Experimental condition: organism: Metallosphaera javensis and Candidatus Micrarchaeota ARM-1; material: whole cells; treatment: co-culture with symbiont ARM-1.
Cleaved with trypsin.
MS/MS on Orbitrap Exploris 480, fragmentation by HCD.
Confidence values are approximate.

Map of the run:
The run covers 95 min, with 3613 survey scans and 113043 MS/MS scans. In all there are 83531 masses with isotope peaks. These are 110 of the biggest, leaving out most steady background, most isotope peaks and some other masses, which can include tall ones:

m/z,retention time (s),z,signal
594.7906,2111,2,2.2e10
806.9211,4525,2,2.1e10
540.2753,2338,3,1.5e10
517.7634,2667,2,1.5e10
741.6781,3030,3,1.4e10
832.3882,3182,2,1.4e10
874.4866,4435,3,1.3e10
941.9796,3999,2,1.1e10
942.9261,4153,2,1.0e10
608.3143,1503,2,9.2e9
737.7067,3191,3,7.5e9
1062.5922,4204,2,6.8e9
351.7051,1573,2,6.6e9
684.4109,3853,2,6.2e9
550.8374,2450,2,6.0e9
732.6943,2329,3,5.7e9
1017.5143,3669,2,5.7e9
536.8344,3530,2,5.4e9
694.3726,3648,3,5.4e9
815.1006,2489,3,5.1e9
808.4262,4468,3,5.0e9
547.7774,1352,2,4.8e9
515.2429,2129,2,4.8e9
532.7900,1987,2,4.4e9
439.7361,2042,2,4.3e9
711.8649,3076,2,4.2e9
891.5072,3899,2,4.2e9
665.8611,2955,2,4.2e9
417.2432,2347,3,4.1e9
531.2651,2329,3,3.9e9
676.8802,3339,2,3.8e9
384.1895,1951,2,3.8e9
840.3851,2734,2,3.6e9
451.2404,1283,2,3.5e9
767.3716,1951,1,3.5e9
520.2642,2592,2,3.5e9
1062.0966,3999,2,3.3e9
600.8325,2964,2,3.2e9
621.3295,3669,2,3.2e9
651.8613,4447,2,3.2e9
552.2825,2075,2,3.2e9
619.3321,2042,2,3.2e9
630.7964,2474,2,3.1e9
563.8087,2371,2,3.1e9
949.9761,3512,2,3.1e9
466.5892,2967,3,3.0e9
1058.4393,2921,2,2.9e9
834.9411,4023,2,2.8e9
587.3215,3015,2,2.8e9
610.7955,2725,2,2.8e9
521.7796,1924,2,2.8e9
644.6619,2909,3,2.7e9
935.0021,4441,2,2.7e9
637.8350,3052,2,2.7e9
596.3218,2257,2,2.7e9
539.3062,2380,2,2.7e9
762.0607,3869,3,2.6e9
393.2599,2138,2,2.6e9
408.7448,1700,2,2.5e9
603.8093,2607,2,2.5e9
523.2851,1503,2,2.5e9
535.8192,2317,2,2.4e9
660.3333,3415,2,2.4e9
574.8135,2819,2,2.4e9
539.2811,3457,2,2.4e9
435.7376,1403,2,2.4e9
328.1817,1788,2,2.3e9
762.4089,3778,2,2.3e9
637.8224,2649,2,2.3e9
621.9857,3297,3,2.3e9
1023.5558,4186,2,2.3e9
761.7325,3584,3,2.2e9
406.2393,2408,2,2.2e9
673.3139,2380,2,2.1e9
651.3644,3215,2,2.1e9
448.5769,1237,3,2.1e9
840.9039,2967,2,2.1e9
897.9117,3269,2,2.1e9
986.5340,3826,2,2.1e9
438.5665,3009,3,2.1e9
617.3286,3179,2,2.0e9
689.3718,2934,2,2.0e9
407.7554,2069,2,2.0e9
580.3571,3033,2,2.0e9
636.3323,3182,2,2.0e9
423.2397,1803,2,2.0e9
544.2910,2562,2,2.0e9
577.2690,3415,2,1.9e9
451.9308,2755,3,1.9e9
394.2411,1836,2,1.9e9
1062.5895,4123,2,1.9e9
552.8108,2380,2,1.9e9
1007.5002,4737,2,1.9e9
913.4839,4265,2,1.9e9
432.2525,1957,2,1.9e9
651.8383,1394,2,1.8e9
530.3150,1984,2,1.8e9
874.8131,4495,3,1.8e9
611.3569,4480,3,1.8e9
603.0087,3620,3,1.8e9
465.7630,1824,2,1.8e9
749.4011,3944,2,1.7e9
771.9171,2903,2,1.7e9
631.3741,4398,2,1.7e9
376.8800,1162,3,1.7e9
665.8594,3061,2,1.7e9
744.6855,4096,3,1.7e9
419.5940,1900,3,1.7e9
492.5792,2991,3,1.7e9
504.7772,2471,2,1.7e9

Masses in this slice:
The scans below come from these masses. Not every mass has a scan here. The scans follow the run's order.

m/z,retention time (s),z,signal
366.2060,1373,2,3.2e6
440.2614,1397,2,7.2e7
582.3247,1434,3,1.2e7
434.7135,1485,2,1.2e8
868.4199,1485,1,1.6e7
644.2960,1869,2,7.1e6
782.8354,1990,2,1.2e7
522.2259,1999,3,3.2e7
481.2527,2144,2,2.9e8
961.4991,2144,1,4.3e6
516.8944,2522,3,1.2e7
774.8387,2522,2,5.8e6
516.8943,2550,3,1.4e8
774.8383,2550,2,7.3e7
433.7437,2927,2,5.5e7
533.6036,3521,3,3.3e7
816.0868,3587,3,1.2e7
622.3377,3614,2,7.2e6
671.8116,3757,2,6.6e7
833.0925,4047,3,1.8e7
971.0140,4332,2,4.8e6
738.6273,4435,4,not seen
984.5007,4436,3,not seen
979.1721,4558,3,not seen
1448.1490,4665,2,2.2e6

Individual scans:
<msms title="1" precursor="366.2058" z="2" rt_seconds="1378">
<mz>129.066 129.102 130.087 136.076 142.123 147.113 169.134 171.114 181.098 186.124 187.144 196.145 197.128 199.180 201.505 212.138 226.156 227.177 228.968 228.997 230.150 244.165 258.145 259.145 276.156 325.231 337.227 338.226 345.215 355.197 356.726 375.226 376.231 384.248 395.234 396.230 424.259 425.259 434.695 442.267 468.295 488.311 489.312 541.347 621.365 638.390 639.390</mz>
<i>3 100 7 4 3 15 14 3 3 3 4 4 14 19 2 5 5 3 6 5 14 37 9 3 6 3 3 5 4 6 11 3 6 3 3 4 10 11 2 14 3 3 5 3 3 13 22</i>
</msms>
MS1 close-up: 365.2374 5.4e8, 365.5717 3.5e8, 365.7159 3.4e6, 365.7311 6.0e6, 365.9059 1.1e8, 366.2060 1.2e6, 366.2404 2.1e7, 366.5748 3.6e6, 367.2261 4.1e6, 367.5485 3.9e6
Fragment assignments: no ion series assigned
Possible identities: no peptide assigned

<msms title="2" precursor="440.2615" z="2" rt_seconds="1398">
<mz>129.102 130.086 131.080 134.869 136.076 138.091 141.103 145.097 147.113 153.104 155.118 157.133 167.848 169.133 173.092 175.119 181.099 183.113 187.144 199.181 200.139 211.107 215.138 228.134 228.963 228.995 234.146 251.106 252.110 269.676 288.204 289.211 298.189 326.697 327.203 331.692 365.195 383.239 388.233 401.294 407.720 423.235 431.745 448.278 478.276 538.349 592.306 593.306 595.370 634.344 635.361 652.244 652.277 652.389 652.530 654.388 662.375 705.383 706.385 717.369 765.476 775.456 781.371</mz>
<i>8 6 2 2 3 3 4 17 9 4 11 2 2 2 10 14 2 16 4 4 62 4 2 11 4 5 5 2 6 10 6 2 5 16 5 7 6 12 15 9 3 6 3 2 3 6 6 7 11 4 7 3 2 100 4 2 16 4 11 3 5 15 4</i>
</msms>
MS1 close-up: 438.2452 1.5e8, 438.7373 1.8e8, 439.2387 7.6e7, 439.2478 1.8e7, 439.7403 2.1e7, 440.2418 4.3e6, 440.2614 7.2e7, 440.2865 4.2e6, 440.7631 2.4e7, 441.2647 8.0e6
Fragment assignments:
y6	652.39
a2	200.14
y6++	326.70
y1	175.12
y7++	383.24
y5	595.37
b2	228.13
y4++	269.68
y3	401.29
y6-NH3	635.36
y2	288.20
int LGGH	365.20
int GGH	252.11
y4	538.35
y5++	298.19
y7	765.48
b2-NH3	211.11
p-NH3++	431.75
Possible identities:
- NLGGHLIR (confidence 99%)

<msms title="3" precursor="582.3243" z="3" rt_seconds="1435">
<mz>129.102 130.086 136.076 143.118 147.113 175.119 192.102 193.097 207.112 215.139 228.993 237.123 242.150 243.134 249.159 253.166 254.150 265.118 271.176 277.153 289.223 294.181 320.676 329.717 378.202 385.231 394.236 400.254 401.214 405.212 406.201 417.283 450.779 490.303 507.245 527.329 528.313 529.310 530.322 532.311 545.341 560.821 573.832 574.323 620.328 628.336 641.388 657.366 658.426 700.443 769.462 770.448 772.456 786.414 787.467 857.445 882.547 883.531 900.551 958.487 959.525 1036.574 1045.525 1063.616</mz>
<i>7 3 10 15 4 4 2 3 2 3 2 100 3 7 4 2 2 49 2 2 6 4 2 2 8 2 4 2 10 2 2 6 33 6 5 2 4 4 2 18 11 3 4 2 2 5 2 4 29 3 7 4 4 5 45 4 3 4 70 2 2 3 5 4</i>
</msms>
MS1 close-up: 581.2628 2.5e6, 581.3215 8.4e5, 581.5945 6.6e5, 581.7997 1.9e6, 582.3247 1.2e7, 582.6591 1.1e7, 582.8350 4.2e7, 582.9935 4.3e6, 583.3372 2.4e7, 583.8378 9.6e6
Fragment assignments:
b7	787.47
imm(Y)	136.08
y3	401.21
b7-H2O	769.46
b4	490.30
y6	786.41
y9	1045.53
y11++	628.34
b5++	294.18
y5	657.37
b7-NH3	770.45
y4	529.31
b7++	394.24
y1	175.12
y7	857.45
b6	700.44
y3-H2O++	192.10
y8	958.49
b7-H2O++	385.23
y5-NH3++	320.68
Possible identities:
- LK(+14.02)AYPLSTAEQKPER (confidence 85%)
- other (confidence 15%)

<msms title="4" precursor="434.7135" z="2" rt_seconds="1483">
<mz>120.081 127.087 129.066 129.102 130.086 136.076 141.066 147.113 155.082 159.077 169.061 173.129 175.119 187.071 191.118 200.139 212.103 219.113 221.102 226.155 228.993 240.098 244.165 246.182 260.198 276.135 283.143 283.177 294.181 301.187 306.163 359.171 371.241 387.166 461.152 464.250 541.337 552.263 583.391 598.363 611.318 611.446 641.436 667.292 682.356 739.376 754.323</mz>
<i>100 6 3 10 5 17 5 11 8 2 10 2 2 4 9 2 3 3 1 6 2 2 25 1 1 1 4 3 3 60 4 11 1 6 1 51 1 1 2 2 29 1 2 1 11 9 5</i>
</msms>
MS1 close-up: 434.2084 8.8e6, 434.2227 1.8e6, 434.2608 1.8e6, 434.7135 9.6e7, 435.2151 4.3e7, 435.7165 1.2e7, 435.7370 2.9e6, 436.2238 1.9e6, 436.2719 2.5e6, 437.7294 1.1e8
Fragment assignments:
imm(F)	120.08
y3	301.19
y4	464.25
y5	611.32
y2	244.17
imm(Y)	136.08
y1	147.11
y6	682.36
y1-H2O	129.10
b2-H2O	169.06
y7	739.38
int AF-CO	191.12
int GP	155.08
int GP-CO	127.09
y2-H2O	226.16
b4-H2O	387.17
y1-NH3	130.09
y5++	306.16
b2	187.07
int AF	219.11
y3-H2O	283.18
int GA	129.07
b3-H2O	240.10
a2	159.08
int GAF	276.14
Possible identities:
- EGAFYGPK (confidence 99%)

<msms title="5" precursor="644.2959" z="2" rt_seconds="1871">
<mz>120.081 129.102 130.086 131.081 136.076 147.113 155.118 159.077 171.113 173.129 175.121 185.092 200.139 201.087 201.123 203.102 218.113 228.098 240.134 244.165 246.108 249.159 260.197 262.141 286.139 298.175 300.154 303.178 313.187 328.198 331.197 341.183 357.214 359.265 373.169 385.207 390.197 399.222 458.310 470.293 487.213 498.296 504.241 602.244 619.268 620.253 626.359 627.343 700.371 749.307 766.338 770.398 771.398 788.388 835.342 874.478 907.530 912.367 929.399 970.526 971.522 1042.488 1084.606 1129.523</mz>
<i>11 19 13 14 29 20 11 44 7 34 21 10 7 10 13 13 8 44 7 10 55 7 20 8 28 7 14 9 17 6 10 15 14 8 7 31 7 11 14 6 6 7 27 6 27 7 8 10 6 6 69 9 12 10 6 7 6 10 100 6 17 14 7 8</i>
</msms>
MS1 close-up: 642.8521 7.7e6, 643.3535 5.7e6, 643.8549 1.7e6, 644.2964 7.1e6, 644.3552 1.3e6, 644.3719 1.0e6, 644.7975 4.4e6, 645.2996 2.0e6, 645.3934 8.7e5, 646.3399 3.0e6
Fragment assignments:
y7	929.40
y6	766.34
b3	246.11
b2	159.08
b3-H2O	228.10
int SI-CO	173.13
imm(Y)	136.08
y5	619.27
y4	504.24
y1	147.11
y1-H2O	129.10
b4-H2O	341.18
y8	1042.49
a2	131.08
y1-NH3	130.09
int SI	201.12
imm(F)	120.08
y7-NH3	912.37
y9	1129.52
a3	218.11
y2	262.14
y3	390.20
y3-NH3	373.17
y4-NH3	487.21
y5-NH3	602.24
y6-NH3	749.31
Possible identities:
- TGSIYFDNQDK (confidence 99%)

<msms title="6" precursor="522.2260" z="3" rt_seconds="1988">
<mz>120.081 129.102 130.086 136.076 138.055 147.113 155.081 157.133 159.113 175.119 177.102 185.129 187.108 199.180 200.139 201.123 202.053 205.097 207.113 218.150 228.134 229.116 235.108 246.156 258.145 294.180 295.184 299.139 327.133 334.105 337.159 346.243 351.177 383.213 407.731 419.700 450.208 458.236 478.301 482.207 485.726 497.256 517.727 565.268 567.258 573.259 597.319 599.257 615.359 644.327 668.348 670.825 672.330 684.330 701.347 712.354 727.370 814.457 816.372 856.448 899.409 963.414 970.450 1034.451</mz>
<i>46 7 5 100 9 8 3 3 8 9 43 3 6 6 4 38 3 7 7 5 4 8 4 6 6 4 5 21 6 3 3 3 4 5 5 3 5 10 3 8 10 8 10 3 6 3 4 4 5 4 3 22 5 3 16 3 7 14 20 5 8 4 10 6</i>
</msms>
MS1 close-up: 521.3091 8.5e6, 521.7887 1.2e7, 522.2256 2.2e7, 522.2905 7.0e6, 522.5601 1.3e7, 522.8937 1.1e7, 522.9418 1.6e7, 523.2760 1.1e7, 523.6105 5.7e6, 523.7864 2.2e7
Fragment assignments:
imm(Y)	136.08
imm(F)	120.08
a2	177.10
int YY-CO	299.14
y7	816.37
y6	701.35
y9-CH4SO++	485.73
y9++	517.73
y9-CH4SO	970.45
y1	175.12
y8-CH4SO	899.41
y4	497.26
y8++	482.21
int YA-CO	207.11
b2	205.10
int YY	327.13
y10-CH4SO++	567.26
y2	246.16
y9	1034.45
y3	383.21
y8-CH4SO++	450.21
int YA	235.11
y10++	599.26
y8	963.41
y6++	351.18
y5	644.33
int AM(+15.99)D	334.11
y6-NH3	684.33
Possible identities:
- GFYYAM(+15.99)DGFNHAR (confidence 99%)

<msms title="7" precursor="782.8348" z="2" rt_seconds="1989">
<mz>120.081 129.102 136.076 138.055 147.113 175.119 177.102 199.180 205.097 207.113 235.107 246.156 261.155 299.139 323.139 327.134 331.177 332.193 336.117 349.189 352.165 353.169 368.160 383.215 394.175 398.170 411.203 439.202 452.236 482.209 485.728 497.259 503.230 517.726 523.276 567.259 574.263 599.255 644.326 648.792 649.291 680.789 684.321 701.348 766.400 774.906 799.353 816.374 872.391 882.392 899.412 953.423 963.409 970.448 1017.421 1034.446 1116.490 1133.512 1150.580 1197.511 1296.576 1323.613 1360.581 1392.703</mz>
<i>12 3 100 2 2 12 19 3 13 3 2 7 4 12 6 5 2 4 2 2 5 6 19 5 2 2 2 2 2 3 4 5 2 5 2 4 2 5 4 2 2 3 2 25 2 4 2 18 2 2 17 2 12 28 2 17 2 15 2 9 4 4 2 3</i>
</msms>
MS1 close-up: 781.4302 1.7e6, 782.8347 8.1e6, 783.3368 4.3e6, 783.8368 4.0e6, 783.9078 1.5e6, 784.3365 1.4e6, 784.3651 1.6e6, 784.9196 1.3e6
The same neutral mass as scan 6, in a different charge state and at about the same time. The peaks in common include scan 6's y5, y6, y7, y8, y8++, y9, y9++ and y10++.
Fragment assignments:
imm(Y)	136.08
y9-CH4SO	970.45
y6	701.35
b3	368.16
a2	177.10
y7	816.37
y9	1034.45
y8-CH4SO	899.41
y10-CH4SO	1133.51
b2	205.10
imm(F)	120.08
y1	175.12
int YY-CO	299.14
y8	963.41
y10	1197.51
y2	246.16
int YY	327.13
y4	497.26
y3	383.22
y9++	517.73
y10++	599.26
y9-CH4SO++	485.73
y11-CH4SO	1296.58
y10-CH4SO++	567.26
y5	644.33
y8++	482.21
y11++	680.79
int YA-CO	207.11
int YA	235.11
int YYA	398.17
y11-CH4SO++ iso1	649.29
y6-NH3	684.32
y7-NH3	799.35
y9-NH3	1017.42
y11-CH4SO++	648.79
y11	1360.58
Possible identities:
- GFYYAM(+15.99)DGFNHAR (confidence 99%)

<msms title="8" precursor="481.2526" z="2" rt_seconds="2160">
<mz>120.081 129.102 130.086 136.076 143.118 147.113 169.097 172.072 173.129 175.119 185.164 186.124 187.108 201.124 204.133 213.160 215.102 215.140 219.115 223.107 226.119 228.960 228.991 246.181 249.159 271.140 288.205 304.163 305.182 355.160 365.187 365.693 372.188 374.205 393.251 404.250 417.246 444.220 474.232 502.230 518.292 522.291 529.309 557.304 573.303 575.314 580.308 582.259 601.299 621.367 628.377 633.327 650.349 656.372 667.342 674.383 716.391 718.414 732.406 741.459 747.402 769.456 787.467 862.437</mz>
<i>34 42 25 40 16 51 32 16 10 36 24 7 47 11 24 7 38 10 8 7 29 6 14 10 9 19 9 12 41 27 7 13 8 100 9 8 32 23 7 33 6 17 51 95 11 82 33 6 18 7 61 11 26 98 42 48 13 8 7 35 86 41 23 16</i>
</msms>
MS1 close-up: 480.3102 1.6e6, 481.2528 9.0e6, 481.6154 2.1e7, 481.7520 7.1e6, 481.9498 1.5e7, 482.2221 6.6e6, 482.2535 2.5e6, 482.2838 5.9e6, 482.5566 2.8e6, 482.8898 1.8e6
Fragment assignments:
y6++	374.21
y6	747.40
y1	147.11
a2	187.11
y1-H2O	129.10
b2	215.10
imm(F)	120.08
int PQEF	502.23
int PQE	355.16
y5	650.35
y1-NH3	130.09
int PQEFV	601.30
y4	522.29
y7	862.44
y6-NH3++	365.69
y5-NH3	633.33
y2	246.18
y3	393.25
Possible identities:
- VDPQEFVK (confidence 99%)

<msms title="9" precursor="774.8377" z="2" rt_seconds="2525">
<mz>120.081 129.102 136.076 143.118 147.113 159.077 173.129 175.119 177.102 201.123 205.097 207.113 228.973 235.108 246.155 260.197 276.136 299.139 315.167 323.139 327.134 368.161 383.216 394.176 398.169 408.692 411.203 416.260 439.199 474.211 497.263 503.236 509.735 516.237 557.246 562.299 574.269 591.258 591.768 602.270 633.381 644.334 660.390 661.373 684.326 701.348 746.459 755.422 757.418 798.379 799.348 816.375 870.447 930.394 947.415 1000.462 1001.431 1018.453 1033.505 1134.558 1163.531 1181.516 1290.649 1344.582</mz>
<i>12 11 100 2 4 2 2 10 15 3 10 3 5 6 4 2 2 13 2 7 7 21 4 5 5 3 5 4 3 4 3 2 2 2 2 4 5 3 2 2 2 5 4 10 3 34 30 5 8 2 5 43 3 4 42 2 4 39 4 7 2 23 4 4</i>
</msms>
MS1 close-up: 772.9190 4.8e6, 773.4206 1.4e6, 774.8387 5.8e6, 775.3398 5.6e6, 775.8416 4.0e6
Relative to scan 7, this peptide measures about 15.99 Da lighter. Recurring here: that scan's b2, b3, y1, y2, y3, y4, y6 and y7. Shifted by that mass, divided by the ion's charge: scan 7's y8 to 947.42, y8++ to 474.21, y9 to 1018.45, y9++ to 509.74, y10 to 1181.52.
Fragment assignments:
imm(Y)	136.08
y7	816.38
y8	947.42
y9	1018.45
y6	701.35
y10	1181.52
b3	368.16
a2	177.10
int YY-CO	299.14
imm(F)	120.08
b2	205.10
y1	175.12
int YY	327.13
int YA	235.11
int YYA	398.17
y7-NH3	799.35
y11	1344.58
y2	246.16
y8++	474.21
y9-NH3	1001.43
y3	383.22
y8-NH3	930.39
int YA-CO	207.11
y10++	591.26
y7++	408.69
y4	497.26
y6-NH3	684.33
y9++	509.74
Possible identities:
- GFYYAMDGFNHAR (confidence 99%)

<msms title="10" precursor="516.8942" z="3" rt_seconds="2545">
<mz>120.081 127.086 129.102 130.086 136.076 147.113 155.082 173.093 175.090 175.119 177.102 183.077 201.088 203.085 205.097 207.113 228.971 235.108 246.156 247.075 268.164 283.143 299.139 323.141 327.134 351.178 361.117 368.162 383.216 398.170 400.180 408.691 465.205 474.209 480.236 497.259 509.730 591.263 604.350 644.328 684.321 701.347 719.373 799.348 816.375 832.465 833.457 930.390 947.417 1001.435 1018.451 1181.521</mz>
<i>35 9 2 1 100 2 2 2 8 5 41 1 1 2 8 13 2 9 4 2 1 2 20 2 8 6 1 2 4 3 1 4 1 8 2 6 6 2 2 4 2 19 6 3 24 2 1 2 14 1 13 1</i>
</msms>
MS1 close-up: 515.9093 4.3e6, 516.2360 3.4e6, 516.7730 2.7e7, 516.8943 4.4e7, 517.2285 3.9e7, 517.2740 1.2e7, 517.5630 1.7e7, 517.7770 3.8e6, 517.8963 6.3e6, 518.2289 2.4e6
The same neutral mass as scan 9, in a different charge state and at about the same time. The peaks in common include scan 9's y7, y7++, y8, y8++, y9, y9++, y10 and y10++.
Fragment assignments:
imm(Y)	136.08
a2	177.10
imm(F)	120.08
y7	816.38
int YY-CO	299.14
y6	701.35
y8	947.42
y9	1018.45
int YA-CO	207.11
int YA	235.11
int AM-CO	175.09
y8++	474.21
b2	205.10
int YY	327.13
y9++	509.73
y4	497.26
y6++	351.18
y1	175.12
y7++	408.69
y2	246.16
y3	383.22
y5	644.33
y7-NH3	799.35
int YYA	398.17
int AM	203.09
y10++	591.26
int MD	247.08
y4-NH3	480.24
b3	368.16
y8-NH3	930.39
y6-NH3	684.32
y7-NH3++	400.18
y9-NH3	1001.44
y8-H2O++	465.21
y10	1181.52
Possible identities:
- GFYYAMDGFNHAR (confidence 99%)

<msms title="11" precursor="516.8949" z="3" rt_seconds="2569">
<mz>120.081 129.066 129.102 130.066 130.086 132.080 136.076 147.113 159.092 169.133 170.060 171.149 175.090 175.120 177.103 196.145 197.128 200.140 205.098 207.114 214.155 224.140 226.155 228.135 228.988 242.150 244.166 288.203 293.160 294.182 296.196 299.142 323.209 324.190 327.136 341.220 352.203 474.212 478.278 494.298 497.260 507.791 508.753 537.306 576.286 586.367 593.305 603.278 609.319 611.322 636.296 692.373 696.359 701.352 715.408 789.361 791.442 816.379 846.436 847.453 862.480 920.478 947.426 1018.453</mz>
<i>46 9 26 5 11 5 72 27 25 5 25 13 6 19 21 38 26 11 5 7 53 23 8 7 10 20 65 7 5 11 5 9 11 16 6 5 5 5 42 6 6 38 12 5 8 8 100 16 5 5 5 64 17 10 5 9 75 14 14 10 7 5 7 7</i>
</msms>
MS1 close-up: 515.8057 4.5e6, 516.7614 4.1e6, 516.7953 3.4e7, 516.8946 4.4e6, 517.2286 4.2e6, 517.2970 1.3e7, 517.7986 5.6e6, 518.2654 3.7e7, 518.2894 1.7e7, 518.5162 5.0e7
Same neutral mass as scan 9, at another charge. The peaks in common include that scan's b2, y1, y4, y6, y7, y8, y8++ and y9.
Fragment assignments:
imm(Y)	136.08
imm(F)	120.08
a2	177.10
y1	175.12
y7	816.38
y6	701.35
y9	1018.45
y8	947.43
y4	497.26
y8++	474.21
b2	205.10
Possible identities:
- GFYYAMDGFNHAR (confidence 99%)

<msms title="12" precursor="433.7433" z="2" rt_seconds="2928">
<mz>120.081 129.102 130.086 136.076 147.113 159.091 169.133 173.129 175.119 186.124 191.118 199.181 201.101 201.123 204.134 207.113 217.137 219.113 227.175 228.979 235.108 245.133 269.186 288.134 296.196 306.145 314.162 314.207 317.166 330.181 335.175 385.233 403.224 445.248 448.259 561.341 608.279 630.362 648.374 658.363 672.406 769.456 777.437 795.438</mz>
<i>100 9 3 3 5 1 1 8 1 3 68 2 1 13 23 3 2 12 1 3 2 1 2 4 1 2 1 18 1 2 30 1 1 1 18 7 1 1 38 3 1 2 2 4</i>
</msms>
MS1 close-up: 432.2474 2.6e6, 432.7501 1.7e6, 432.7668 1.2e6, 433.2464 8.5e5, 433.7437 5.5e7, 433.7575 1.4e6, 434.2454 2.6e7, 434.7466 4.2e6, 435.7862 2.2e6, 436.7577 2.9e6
Fragment assignments:
imm(F)	120.08
a2	191.12
y6	648.37
y3	335.18
y2	204.13
int SLL	314.21
y4	448.26
int SL	201.12
b2	219.11
y1-H2O	129.10
int SL-CO	173.13
y5	561.34
y1	147.11
y7	795.44
b3-H2O	288.13
y1-NH3	130.09
y2-H2O	186.12
int FS-CO	207.11
b3	306.15
int FS	235.11
int LM-CO	217.14
y7-H2O	777.44
int LL-CO	199.18
int LL	227.18
int LM	245.13
int SLLM	445.25
y3-H2O	317.17
y6-H2O	630.36
int SLL-H2O	296.20
b2-H2O	201.10
Possible identities:
- AFSLLMGK (confidence 99%)

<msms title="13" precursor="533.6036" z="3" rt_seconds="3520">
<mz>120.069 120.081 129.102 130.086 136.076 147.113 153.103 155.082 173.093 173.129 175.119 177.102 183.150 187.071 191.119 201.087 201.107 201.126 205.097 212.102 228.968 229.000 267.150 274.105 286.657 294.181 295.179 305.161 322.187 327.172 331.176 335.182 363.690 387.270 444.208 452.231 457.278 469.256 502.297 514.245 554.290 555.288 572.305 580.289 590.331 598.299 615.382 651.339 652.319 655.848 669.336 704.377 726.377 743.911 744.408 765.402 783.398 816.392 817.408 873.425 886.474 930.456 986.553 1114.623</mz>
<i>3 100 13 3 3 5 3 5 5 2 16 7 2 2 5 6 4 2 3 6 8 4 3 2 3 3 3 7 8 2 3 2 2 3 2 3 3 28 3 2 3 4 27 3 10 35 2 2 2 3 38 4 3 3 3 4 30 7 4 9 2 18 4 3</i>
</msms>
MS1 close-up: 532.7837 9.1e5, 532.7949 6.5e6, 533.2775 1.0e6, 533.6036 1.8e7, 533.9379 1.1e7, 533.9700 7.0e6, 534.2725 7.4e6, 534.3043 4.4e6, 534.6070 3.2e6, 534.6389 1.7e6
Fragment assignments:
imm(F)	120.08
y5	669.34
y4	598.30
b8	783.40
y3	469.26
b5	572.31
y1	175.12
y7	873.43
y2	322.19
int GF-CO	177.10
y2-NH3	305.16
int AE	201.09
int PGG	212.10
int PG	155.08
int AE-CO	173.09
b4	457.28
b7	726.38
y4-H2O	580.29
y3-NH3	452.23
int GF	205.10
b5-H2O	554.29
b5++	286.66
b6++	335.18
int TNLD	444.21
b7++	363.69
b6-H2O	651.34
Possible identities:
- KTNLDPGGFAEFFR (confidence 99%)

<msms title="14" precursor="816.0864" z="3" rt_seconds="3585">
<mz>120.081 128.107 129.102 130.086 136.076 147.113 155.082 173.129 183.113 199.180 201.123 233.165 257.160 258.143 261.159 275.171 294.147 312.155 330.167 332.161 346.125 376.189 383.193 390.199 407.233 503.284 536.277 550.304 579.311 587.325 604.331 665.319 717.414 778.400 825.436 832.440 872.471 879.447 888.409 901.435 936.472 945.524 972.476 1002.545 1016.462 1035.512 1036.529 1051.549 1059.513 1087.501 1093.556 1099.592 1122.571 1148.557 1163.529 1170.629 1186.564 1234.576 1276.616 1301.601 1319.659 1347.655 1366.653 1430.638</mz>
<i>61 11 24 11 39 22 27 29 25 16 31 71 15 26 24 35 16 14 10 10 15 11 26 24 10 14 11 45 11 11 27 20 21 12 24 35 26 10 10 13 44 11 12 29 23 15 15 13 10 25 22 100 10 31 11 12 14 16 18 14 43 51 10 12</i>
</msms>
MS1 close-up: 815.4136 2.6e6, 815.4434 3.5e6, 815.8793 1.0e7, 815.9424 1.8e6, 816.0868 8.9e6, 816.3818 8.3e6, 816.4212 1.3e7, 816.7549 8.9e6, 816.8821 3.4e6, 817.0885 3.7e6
Fragment assignments:
y10	1099.59
a2	233.17
imm(F)	120.08
b12	1347.66
y10++	550.30
a12	1319.66
y2	275.17
y7	832.44
b10	1148.56
y9	1002.55
int PG	155.08
y5	604.33
int PGID	383.19
y2-NH3	258.14
y1-H2O	129.10
y3	390.20
b2	261.16
y1	147.11
y20++	1093.56
y6	717.41
b12-H2O++	665.32
b11	1276.62
y2-H2O	257.16
y4	503.28
int DLT-H2O	312.16
y11	1170.63
y8	945.52
y1-NH3	130.09
b3	376.19
int DLT	330.17
Possible identities:
- IFDTTLRDGEQAPGIDLTIDQK (confidence 99%)

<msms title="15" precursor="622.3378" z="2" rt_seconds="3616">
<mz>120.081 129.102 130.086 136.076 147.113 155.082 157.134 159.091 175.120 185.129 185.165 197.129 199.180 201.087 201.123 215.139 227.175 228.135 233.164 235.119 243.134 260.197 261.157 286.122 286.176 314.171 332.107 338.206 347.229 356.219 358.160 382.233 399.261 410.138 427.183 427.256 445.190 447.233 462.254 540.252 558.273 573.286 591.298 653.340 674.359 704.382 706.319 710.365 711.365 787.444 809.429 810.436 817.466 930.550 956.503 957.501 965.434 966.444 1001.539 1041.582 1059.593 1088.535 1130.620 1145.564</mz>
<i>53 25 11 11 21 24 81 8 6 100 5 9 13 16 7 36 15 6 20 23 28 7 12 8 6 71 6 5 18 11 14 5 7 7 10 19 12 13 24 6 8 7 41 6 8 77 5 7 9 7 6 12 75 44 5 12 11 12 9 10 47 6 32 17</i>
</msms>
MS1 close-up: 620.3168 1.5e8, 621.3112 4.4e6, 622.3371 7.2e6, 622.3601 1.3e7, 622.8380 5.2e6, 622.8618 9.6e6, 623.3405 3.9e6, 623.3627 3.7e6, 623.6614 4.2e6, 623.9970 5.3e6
Fragment assignments: no ion series assigned
Possible identities: not identified

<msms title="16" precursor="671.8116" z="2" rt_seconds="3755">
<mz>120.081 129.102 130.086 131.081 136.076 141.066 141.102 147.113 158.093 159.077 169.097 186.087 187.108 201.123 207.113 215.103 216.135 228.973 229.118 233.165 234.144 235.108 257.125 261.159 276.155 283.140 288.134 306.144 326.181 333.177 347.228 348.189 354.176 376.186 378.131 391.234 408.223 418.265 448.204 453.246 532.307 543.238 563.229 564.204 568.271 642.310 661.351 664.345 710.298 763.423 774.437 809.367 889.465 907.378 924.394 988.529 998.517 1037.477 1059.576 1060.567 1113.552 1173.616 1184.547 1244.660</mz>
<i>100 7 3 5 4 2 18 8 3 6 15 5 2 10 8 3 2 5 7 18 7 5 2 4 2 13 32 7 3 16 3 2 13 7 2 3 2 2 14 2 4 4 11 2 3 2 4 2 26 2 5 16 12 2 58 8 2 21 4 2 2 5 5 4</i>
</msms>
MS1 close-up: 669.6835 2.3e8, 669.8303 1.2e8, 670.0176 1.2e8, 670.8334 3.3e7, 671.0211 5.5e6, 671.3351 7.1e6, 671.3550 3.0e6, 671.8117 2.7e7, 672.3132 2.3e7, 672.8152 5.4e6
Fragment assignments:
imm(F)	120.08
b3-H2O	288.13
y6	710.30
y9	1037.48
int IF-CO	233.17
y3	333.18
y4	448.20
y5	563.23
int DI-CO	201.12
int SF-CO	207.11
y1	147.11
b3	306.14
y1-H2O	129.10
int DI	229.12
int DIF	376.19
b2	159.08
y10	1184.55
int SF	235.11
a2	131.08
int IF	261.16
int VD	215.10
y1-NH3	130.09
b2-H2O	141.07
int VD-CO	187.11
int FDD	378.13
y2	276.16
Possible identities:
- ASFVDIFDDGEK (confidence 99%)

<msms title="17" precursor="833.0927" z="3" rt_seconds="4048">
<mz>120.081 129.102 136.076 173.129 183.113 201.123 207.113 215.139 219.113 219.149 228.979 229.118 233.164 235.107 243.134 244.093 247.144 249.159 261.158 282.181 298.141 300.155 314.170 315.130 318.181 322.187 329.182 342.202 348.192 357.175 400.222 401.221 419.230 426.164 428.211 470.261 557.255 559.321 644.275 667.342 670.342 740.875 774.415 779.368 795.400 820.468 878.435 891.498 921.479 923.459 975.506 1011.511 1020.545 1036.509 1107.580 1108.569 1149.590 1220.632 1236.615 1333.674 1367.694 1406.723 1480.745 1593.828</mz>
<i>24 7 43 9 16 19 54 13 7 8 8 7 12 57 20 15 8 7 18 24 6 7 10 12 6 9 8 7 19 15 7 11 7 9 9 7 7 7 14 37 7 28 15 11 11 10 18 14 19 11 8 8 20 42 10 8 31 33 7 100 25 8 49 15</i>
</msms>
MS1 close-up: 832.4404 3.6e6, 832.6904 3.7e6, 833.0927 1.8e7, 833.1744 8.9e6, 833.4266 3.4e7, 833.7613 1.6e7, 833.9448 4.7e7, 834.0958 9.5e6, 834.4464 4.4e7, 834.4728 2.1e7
Fragment assignments: no ion series assigned
Possible identities: no confident match

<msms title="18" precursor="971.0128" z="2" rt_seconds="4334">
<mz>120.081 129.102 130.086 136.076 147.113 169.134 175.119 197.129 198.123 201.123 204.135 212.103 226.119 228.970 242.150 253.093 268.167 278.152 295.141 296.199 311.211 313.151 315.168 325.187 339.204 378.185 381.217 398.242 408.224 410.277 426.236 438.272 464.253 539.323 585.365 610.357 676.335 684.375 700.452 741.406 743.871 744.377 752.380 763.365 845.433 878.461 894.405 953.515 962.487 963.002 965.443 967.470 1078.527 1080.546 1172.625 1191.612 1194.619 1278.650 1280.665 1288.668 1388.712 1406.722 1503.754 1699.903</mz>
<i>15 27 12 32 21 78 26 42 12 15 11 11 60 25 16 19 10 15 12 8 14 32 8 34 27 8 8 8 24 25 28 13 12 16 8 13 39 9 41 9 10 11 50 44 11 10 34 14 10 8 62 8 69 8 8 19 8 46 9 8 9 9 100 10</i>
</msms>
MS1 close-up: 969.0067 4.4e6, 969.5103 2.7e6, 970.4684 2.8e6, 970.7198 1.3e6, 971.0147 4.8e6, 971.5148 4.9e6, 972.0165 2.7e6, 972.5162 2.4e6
Fragment assignments:
y14	1503.75
int PV-CO	169.13
y10	1078.53
y9	965.44
int PQ	226.12
y14++	752.38
y12	1278.65
y7	763.37
int PV	197.13
y6	676.34
int VPQ	325.19
y8	894.41
int PQS	313.15
int PQSI	426.24
b4	339.20
y1-H2O	129.10
a5	410.28
y1	147.11
y11	1191.61
b3	242.15
y2	278.15
int SI	201.12
int PQSIIA	610.36
b5	438.27
int PQ-CO	198.12
y4	464.25
y1-NH3	130.09
int PQS-H2O	295.14
y14-NH3++ iso1	744.38
int GIP	268.17
y14-NH3++	743.87
Possible identities:
- AGIPVPQSIIAMSPDSVMK (confidence 99%)

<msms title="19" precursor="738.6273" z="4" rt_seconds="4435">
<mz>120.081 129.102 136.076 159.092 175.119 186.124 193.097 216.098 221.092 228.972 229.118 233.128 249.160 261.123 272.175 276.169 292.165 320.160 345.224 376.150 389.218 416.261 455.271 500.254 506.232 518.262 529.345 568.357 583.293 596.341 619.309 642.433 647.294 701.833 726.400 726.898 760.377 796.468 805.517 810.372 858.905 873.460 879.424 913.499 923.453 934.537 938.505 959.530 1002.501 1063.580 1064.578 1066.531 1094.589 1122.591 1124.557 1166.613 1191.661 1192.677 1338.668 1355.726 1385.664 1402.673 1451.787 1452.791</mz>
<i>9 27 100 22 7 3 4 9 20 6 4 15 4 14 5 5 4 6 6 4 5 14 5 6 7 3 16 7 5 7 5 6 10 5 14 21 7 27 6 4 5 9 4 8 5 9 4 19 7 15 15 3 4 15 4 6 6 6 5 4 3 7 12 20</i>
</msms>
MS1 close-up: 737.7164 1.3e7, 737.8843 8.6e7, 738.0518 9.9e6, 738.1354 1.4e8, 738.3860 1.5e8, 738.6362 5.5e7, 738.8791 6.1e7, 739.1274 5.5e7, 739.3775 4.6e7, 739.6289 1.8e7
Fragment assignments:
imm(Y)	136.08
b7	796.47
b8	959.53
b9	1122.59
y5	647.29
y7	873.46
y1	175.12
b5	568.36
y8	1002.50
y12	1402.67
y6	760.38
y10-CH4SO	1166.61
y4	500.25
y5-CH4SO	583.29
y2	276.17
b4	455.27
y12++	701.83
b23++	1338.67
y15++	858.91
y8-CH4SO	938.51
Possible identities:
- RQGIILDYYITNVGDDLELIM(+15.99)SHTR (confidence 99%)

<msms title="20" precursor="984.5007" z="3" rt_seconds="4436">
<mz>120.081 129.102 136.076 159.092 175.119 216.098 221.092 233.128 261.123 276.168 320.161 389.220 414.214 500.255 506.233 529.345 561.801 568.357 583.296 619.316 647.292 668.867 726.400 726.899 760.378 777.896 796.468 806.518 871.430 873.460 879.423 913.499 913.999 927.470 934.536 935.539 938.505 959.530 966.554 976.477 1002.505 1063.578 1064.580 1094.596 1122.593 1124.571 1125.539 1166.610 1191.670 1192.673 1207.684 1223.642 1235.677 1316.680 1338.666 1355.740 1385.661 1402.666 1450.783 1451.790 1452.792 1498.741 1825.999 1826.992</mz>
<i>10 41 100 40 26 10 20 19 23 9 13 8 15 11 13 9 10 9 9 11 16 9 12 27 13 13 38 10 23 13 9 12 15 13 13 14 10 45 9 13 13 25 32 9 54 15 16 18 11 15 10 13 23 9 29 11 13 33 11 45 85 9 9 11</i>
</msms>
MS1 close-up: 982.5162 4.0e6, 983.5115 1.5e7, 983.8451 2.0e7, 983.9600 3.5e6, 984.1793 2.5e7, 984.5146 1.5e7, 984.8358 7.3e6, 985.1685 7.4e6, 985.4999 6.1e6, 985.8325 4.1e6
The same neutral mass as scan 19, in a different charge state and at about the same time. Recurring here: scan 19's y1, y2, y4, y5, y6, y7, y8 and y12.
Fragment assignments:
imm(Y)	136.08
b9	1122.59
b8	959.53
b7	796.47
y12	1402.67
b23++	1338.67
y1	175.12
b10	1235.68
y10-CH4SO	1166.61
y5	647.29
y8	1002.51
y7	873.46
y6	760.38
y4	500.26
a10	1207.68
y8-CH4SO	938.51
b9++	561.80
y5-CH4SO	583.30
a9	1094.60
b11++	668.87
b5	568.36
y2	276.17
Possible identities:
- RQGIILDYYITNVGDDLELIM(+15.99)SHTR (confidence 99%)

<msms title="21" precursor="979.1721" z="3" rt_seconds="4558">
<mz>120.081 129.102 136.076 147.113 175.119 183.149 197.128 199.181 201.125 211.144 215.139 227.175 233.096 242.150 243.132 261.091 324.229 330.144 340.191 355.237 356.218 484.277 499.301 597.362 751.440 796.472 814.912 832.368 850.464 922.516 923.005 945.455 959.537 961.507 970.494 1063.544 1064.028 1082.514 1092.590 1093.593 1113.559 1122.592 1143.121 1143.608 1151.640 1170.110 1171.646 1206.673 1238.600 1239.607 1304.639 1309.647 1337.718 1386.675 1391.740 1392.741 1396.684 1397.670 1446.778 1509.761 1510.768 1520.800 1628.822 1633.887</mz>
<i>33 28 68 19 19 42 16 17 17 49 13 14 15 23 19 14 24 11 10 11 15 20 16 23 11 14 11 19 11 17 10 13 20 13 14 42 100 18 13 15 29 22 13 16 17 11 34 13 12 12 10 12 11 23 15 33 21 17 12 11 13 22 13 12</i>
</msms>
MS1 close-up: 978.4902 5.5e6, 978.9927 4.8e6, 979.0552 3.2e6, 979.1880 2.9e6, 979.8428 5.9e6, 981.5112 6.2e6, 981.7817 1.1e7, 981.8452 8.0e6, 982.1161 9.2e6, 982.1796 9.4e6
Compared with scan 19, the neutral mass is about 15.99 Da lighter. Recurring here: scan 19's b7, b8, b9 and y1. Shifted by that mass: that scan's y12 to 1386.68.
Fragment assignments:
imm(Y)	136.08
y12	1386.68
b9	1122.59
b8	959.54
y1	175.12
b7	796.47
Possible identities:
- RQGIILDYYITNVGDDLELIMSHTR (confidence 60%)
- other (confidence 40%)

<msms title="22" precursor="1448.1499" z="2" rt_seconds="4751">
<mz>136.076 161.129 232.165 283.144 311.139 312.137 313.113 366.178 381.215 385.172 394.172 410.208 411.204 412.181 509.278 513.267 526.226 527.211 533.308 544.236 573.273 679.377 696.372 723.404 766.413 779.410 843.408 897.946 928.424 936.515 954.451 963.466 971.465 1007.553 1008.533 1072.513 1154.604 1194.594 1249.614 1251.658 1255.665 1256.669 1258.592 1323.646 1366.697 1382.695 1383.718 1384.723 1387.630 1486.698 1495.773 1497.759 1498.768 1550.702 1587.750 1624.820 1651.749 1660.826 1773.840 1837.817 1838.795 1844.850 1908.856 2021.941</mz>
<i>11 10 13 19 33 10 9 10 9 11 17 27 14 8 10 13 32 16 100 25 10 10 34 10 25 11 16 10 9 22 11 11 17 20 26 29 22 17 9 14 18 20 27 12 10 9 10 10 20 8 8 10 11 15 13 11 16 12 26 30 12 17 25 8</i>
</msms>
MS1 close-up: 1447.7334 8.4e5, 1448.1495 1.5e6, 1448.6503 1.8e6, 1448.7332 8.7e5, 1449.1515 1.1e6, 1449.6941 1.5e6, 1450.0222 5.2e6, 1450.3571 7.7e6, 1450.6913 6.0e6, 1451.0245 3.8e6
Fragment assignments:
b16	1837.82
b10	1072.51
b12	1258.59
b15	1651.75
imm(Y)	136.08
y3	381.22
Possible identities:
- LEQMLESAVAGETYEWTQMYPGYAK (confidence 30%)
- other (confidence 70%)

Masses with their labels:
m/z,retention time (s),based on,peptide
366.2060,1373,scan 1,unknown
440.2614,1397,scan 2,NLGGHLIR
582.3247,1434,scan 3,LK(+14.02)AYPLSTAEQKPER
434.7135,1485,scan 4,EGAFYGPK
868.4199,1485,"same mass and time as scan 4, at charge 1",EGAFYGPK
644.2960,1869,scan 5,TGSIYFDNQDK
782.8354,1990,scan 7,GFYYAM(+15.99)DGFNHAR
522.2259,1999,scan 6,GFYYAM(+15.99)DGFNHAR
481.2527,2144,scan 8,VDPQEFVK
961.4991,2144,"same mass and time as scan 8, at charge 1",VDPQEFVK
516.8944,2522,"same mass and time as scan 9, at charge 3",GFYYAMDGFNHAR
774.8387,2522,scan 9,GFYYAMDGFNHAR
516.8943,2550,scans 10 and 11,GFYYAMDGFNHAR
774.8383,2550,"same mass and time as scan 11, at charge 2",GFYYAMDGFNHAR
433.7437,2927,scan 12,AFSLLMGK
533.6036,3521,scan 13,KTNLDPGGFAEFFR
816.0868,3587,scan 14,IFDTTLRDGEQAPGIDLTIDQK
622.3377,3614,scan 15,unknown
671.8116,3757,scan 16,ASFVDIFDDGEK
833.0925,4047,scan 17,unknown
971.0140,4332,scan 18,AGIPVPQSIIAMSPDSVMK
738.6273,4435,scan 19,RQGIILDYYITNVGDDLELIM(+15.99)SHTR
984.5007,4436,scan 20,RQGIILDYYITNVGDDLELIM(+15.99)SHTR
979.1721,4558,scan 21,RQGIILDYYITNVGDDLELIMSHTR (uncertain)
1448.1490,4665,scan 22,LEQMLESAVAGETYEWTQMYPGYAK (only a guess)